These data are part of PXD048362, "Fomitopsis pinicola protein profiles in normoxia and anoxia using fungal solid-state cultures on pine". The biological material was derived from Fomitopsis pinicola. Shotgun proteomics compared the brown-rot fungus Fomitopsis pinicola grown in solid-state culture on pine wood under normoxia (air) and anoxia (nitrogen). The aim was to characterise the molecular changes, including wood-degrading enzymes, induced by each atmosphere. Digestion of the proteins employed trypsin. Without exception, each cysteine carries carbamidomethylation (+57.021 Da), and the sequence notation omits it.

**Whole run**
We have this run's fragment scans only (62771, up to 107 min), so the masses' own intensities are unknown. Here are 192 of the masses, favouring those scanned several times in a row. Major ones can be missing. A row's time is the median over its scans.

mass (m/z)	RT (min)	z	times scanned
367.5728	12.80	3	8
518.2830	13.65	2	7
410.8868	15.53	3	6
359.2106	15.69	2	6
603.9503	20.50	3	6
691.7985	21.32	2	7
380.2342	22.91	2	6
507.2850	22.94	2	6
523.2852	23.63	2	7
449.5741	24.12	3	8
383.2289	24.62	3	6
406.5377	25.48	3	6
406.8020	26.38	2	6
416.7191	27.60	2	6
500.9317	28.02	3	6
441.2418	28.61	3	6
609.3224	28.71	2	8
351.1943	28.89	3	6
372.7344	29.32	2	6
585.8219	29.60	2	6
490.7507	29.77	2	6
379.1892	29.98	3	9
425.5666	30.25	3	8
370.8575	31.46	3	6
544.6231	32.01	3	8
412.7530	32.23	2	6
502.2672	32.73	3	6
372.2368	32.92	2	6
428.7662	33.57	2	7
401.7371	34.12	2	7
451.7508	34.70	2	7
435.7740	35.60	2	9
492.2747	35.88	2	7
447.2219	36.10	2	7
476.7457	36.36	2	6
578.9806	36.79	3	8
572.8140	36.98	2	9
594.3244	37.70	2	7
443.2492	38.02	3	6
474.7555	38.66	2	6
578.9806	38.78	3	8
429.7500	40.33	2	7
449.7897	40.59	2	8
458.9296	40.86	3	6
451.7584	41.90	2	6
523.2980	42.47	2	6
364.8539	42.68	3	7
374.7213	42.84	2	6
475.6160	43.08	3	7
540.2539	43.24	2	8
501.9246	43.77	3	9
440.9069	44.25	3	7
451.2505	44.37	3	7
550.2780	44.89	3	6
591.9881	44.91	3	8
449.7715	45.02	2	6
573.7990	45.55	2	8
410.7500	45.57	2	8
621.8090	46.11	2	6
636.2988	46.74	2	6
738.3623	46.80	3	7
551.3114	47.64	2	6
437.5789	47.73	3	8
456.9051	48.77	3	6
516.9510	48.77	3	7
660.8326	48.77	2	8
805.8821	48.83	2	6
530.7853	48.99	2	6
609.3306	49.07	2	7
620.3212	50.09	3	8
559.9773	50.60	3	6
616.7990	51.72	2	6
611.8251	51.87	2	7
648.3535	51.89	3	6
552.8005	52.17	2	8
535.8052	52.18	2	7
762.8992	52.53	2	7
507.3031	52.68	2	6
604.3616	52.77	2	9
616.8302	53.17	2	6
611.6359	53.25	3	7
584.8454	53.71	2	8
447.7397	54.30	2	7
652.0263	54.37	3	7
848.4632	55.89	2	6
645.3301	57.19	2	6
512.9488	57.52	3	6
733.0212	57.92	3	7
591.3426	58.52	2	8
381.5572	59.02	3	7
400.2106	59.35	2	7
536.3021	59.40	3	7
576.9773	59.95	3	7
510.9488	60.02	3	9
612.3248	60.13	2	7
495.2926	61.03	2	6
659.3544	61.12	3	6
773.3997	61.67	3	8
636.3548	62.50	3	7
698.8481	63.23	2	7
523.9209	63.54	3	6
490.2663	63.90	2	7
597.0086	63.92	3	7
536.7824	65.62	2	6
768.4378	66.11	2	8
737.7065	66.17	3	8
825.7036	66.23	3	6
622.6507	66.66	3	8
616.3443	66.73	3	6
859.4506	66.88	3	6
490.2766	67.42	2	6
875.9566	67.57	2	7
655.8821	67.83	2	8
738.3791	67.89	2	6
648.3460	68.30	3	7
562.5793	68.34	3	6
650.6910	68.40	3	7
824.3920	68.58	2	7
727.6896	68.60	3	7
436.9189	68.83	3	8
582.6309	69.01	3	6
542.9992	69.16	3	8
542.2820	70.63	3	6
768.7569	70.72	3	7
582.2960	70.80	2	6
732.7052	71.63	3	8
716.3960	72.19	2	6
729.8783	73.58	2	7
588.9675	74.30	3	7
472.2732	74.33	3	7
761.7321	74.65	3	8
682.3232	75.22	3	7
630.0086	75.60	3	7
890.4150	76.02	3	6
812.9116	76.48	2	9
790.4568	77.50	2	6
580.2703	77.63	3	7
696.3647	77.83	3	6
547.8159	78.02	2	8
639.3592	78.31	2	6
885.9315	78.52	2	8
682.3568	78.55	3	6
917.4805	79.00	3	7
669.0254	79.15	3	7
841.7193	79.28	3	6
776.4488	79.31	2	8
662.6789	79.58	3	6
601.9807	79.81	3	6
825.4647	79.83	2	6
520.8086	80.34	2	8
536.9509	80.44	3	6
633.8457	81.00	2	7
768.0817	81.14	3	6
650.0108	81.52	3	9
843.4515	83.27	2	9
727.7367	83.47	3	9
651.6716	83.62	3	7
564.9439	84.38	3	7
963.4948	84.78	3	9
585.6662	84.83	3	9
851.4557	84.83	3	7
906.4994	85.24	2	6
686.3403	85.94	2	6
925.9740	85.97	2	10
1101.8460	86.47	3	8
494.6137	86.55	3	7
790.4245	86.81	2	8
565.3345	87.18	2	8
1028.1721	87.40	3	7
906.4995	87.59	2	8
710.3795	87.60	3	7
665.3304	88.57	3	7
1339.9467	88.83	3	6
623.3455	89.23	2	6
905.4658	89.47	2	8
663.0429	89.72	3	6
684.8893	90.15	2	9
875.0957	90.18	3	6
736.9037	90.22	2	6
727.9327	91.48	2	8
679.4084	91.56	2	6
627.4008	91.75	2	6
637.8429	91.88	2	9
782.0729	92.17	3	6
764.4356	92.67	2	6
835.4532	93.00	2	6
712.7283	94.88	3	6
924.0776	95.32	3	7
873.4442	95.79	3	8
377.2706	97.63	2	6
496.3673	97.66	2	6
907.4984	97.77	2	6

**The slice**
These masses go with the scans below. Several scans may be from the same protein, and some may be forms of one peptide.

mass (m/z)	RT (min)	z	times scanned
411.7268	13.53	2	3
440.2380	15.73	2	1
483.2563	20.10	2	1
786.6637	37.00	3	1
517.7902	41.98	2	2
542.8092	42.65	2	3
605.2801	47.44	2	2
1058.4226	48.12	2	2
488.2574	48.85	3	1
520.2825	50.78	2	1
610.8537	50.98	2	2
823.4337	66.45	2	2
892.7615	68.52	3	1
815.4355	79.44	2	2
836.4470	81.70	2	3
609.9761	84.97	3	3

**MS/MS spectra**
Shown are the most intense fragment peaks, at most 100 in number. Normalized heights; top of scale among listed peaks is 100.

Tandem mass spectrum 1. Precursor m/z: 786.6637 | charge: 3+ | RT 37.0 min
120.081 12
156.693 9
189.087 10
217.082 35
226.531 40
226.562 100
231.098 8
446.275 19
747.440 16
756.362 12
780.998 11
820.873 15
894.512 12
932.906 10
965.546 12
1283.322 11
Peak identities: 446.28 y5, 747.44 y8 +TTV, 894.51 y9 +F, 965.55 y10 +A, 217.08 b2 +TD, 189.09 a2, 781.00 parent-NH3+++, 120.08 immonium F
Candidates, best first:
1) TDEDEEEGEEDDAFTTVGKGGK (60%)

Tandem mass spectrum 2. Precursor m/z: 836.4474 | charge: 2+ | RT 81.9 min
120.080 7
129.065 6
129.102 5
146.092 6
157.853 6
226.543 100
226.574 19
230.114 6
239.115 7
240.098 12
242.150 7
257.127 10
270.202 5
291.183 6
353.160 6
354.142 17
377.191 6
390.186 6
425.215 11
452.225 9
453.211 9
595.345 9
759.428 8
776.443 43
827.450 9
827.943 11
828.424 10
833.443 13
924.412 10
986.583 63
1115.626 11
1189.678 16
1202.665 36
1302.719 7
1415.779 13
Peak identities: 776.44 y6, 986.58 y8 +PI, 1115.63 y9 +E, 1202.67 y10 +S, 1415.78 y12 +NV, 257.13 b2 +QQ, 759.43 y6-NH3, 239.12 b2-H2O, 240.10 b2-NH3, 353.16 b3-H2O, 354.14 b3-NH3, 452.23 b4-H2O, 453.21 b4-NH3, 827.45 parent-H2O++, 827.94 parent-NH3++, 120.08 immonium F
Candidates, best first:
1) QQNVSEPIPPFFIR (90%)

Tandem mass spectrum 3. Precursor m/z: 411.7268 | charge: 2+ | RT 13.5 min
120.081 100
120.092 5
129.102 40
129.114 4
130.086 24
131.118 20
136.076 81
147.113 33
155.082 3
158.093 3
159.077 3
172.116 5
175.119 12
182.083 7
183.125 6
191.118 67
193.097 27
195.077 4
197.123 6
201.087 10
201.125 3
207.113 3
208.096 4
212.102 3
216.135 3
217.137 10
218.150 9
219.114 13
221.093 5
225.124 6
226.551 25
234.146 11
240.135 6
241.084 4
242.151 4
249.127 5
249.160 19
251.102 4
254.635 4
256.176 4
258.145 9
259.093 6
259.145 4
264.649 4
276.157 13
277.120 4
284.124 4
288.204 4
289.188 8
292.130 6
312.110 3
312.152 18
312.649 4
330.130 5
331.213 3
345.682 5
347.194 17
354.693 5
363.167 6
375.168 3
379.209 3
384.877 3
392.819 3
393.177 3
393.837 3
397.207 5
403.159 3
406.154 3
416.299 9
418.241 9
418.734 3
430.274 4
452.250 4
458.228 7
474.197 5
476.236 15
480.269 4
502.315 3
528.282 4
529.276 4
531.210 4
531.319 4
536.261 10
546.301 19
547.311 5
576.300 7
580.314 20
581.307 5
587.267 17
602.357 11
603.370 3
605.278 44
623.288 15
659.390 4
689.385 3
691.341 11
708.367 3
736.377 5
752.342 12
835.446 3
Peak identities: 175.12 y1 +R, 418.24 y4 +AAT, 546.30 y5 +Q, 659.39 y6 +I, 158.09 y1-NH3, 528.28 y5-H2O, 264.65 y5-H2O++, 259.15 b2-H2O, 529.28 b5-H2O, 249.16 a2, 129.11 immonium R, 136.08 immonium Y
Candidates, best first:
1) YIQAATR (20%)
2) GYADLRK (10%)

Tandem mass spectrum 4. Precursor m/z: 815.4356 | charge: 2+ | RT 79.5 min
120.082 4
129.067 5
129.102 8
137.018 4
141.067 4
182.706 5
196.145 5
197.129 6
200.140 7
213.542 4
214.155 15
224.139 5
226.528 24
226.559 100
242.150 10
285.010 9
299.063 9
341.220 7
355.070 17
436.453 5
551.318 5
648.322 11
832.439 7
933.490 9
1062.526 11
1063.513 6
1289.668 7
Peak identities: 648.32 y6, 832.44 y8 +AL, 933.49 y9 +T, 1062.53 y10 +E, 1289.67 y12 +NL, 242.15 b2 +QL, 341.22 b3 +V, 129.10 y1-H2O, 200.14 y2-H2O, 224.14 b2-H2O, 551.32 b5-NH3, 214.16 a2
Candidates, best first:
1) QLVNLETALNNAMAK (90%)

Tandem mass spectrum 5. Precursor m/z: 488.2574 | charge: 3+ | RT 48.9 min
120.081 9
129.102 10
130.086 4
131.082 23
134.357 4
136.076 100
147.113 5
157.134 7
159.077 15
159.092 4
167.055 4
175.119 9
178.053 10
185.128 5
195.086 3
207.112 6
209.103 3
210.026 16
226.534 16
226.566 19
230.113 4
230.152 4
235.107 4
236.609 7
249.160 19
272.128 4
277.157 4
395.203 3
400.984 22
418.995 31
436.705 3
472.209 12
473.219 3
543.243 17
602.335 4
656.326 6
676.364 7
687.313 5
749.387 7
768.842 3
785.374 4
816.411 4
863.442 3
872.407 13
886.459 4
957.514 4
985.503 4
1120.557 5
Peak identities: 147.11 y1 +K, 886.46 y7, 957.51 y8 +A, 1120.56 y9 +Y, 159.08 b2 +SA, 230.11 b3 +A, 129.10 y1-H2O, 130.09 y1-NH3, 131.08 a2, 120.08 immonium F, 136.08 immonium Y
Candidates, best first:
1) SAALYAAYTKFEK (99%)

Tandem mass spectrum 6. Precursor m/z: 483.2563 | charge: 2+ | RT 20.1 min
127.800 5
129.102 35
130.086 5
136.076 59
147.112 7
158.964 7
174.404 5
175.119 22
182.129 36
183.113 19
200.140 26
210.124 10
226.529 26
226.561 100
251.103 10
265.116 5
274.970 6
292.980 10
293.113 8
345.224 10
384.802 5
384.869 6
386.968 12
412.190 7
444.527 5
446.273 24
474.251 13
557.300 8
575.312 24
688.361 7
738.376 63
Peak identities: 175.12 y1 +R, 345.22 y3 +AV, 446.27 y4 +T, 575.31 y5 +E, 738.38 y6 +Y, 557.30 y5-H2O, 210.12 b2-H2O, 200.14 a2, 474.25 parent-H2O++, 265.12 int. YE-CO, 293.11 int. YE, 136.08 immonium Y
Candidates, best first:
1) QVYETAVR (99%)

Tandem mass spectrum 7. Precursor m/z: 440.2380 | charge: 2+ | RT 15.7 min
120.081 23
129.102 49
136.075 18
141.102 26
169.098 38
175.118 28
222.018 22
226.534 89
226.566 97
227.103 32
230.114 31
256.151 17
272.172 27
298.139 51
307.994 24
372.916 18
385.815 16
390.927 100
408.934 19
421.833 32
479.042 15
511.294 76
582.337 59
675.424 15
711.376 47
Peak identities: 175.12 y1 +R, 272.17 y2 +P, 511.29 y5 +PAA, 256.15 y5++, 582.34 y6 +A, 711.38 y7 +E, 169.10 b2 +AP, 298.14 b3 +E, 141.10 a2
Candidates, best first:
1) APEAPAAPR (99%)

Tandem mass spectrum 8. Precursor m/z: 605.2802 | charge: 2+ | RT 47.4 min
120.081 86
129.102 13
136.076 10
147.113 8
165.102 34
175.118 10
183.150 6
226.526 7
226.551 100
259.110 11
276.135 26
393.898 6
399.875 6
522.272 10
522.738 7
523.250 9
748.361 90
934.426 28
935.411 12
Peak identities: 175.12 y1 +R, 522.27 y4 +AFE, 748.36 y6 +PE, 934.43 y8 +AD, 276.14 b2 +FQ, 522.74 y9-H2O++, 259.11 b2-NH3, 120.08 immonium F
Candidates, best first:
1) FQADPEAFER (90%)

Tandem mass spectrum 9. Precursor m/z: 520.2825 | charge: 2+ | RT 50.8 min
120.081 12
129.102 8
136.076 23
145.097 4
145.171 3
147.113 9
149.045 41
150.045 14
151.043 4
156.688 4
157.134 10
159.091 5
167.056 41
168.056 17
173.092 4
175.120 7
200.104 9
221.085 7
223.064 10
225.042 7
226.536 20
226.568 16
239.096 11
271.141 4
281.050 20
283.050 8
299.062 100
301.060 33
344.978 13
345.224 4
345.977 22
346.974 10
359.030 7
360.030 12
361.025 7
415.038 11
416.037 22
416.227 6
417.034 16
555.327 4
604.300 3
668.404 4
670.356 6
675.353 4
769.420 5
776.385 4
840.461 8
Peak identities: 147.11 y1 +K, 670.36 y6, 769.42 y7 +V, 840.46 y8 +A, 200.10 b2 +AQ, 271.14 b3 +A, 604.30 b6 +VFS, 675.35 b7 +A, 129.10 y1-H2O, 120.08 immonium F
Candidates, best first:
1) AQAVFSAFAK (90%)

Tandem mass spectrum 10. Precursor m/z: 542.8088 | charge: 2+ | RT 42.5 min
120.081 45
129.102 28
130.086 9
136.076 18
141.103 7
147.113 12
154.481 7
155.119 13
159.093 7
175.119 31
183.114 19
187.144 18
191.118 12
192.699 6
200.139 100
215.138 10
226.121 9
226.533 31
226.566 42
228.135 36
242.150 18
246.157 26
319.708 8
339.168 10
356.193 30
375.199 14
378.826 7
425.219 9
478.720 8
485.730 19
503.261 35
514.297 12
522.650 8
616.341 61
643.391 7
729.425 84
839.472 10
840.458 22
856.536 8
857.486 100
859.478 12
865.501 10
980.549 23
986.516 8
Peak identities: 175.12 y1 +R, 246.16 y2 +A, 375.20 y3 +E, 503.26 y4 +Q, 616.34 y5 +I, 729.43 y6 +L, 857.49 y7 +Q, 228.14 b2 +NL, 356.19 b3 +Q, 839.47 b7, 840.46 y7-NH3, 339.17 b3-NH3, 200.14 a2, 242.15 int. LQ
Candidates, best first:
1) NLQLIQEAR (99%)

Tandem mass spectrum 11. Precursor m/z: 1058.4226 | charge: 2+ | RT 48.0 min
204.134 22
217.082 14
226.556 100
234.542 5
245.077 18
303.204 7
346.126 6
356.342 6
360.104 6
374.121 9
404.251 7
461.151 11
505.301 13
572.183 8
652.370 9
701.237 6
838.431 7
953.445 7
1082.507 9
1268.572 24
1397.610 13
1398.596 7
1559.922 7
Peak identities: 204.13 y2 +GK, 303.20 y3 +V, 404.25 y4 +T, 505.30 y5 +T, 652.37 y6 +F, 838.43 y8 +DA, 953.45 y9 +D, 1082.51 y10 +E, 1268.57 y12 +GE, 1397.61 y13 +E, 217.08 b2 +TD, 346.13 b3 +E, 461.15 b4 +D, 572.18 b5-H2O, 701.24 b6-H2O, 245.08 int. DE, 360.10 int. DED, 374.12 int. EDE
Candidates, best first:
1) TDEDEEEGEEDDAFTTVGK (99%)

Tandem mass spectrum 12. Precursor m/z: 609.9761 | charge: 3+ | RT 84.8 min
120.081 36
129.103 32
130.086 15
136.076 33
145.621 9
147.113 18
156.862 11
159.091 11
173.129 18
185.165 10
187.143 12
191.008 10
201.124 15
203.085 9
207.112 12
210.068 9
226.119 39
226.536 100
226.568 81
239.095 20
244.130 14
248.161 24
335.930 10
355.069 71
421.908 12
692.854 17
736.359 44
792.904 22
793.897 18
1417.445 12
Peak identities: 147.11 y1 +K, 248.16 y2 +T, 692.85 y11++, 736.36 y12++ +S, 792.90 y13++ +I, 244.13 b3 +GSV, 129.10 y1-H2O, 130.09 y1-NH3, 226.12 b3-H2O, 120.08 immonium F
Candidates, best first:
1) GSVISFVDRLDDEFTK (90%)

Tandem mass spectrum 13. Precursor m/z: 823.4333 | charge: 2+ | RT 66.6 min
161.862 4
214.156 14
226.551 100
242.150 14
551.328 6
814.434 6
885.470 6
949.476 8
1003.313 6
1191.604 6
Peak identities: 949.48 y9, 1191.60 y11 +LE, 242.15 b2 +QL, 551.33 b5-NH3, 214.16 a2, 814.43 parent-H2O++
Candidates, best first:
1) QLVNLETALNNAM(+15.99)AK (60%)

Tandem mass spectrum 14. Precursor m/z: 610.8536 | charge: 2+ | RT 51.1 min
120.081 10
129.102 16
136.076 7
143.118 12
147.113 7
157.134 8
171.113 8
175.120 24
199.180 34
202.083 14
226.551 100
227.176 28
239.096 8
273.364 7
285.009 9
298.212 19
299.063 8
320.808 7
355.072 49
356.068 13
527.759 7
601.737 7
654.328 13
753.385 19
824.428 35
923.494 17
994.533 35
Peak identities: 175.12 y1 +R, 654.33 y5, 753.39 y6 +V, 824.43 y7 +A, 923.49 y8 +V, 994.53 y9 +A, 227.18 b2 +LL, 298.21 b3 +A, 199.18 a2, 143.12 int. AV-CO, 171.11 int. AV, 136.08 immonium Y
Candidates, best first:
1) LLAVAVTSYQR (99%)

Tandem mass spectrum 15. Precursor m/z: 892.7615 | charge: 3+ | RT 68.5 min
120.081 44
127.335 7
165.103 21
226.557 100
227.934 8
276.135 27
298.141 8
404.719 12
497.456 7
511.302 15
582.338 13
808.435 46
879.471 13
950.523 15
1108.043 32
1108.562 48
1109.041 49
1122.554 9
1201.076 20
Peak identities: 511.30 y5, 582.34 y6 +A, 808.44 y8 +PE, 404.72 y8++, 879.47 y9 +A, 1108.04 y21++, 1201.08 y23++ +AD, 276.14 b2 +FQ, 298.14 int. PEA, 120.08 immonium F
Candidates, best first:
1) FQADPEAFEREYTAAAAPEAPAAPR (90%)

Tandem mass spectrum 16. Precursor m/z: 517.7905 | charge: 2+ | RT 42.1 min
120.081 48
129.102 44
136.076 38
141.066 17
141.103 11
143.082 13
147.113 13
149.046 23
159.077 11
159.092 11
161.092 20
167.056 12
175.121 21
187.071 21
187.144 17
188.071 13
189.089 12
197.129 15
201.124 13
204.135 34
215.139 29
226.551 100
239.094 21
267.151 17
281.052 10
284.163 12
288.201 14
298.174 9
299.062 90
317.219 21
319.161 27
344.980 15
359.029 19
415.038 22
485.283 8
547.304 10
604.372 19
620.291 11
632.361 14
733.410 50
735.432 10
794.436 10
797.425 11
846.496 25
Peak identities: 147.11 y1 +K, 204.14 y2 +G, 317.22 y3 +L, 604.37 y6 +STV, 733.41 y7 +E, 846.50 y8 +L, 189.09 b2 +ST, 129.10 y1-H2O, 284.16 b3-H2O, 161.09 a2
Candidates, best first:
1) STLESTVLGK (99%)

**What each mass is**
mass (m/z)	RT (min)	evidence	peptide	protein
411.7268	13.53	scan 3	YIQAATR (only a guess)	Clathrin heavy chain (S8FRR9), if the peptide is right
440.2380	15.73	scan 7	APEAPAAPR	NIP1
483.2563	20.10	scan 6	QVYETAVR	Pre-mRNA-splicing factor CLF1 (S8DKH7)
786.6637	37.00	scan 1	TDEDEEEGEEDDAFTTVGKGGK (uncertain)	NIP1, if the peptide is right
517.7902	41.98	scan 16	STLESTVLGK	Pre-mRNA-splicing factor CLF1 (S8DKH7)
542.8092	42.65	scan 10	NLQLIQEAR	NIP1
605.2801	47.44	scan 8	FQADPEAFER	NIP1
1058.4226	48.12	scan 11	TDEDEEEGEEDDAFTTVGK	NIP1
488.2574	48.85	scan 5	SAALYAAYTKFEK	Pre-mRNA-splicing factor CLF1 (S8DKH7)
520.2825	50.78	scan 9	AQAVFSAFAK	Pre-mRNA-splicing factor CLF1 (S8DKH7)
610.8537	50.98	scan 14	LLAVAVTSYQR	NIP1
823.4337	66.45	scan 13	QLVNLETALNNAM(+15.99)AK (uncertain)	NIP1, if the peptide is right
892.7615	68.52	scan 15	FQADPEAFEREYTAAAAPEAPAAPR	NIP1
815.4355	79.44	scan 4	QLVNLETALNNAMAK	NIP1
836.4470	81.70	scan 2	QQNVSEPIPPFFIR	NIP1
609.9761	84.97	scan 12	GSVISFVDRLDDEFTK	NIP1

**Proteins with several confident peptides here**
- Scans 2, 4, 7, 8, 10, 11, 12, 14 and 15: 9 peptides of Eukaryotic translation initiation factor 3 subunit C (NIP1, S8FND6, Fomitopsis schrenkii). These scans cover residues 119-147, 184-208, 214-232, 247-255, 272-282 and 358-373 of its 852 residues. Scans 1 and 13 may belong here too.
- Scans 5, 6, 9 and 16: 4 peptides of Pre-mRNA-splicing factor CLF1 (FOMPIDRAFT_1026325, S8DKH7, Fomitopsis schrenkii). These scans cover residues 224-233, 260-272, 278-287 and 371-378 of its 716 residues.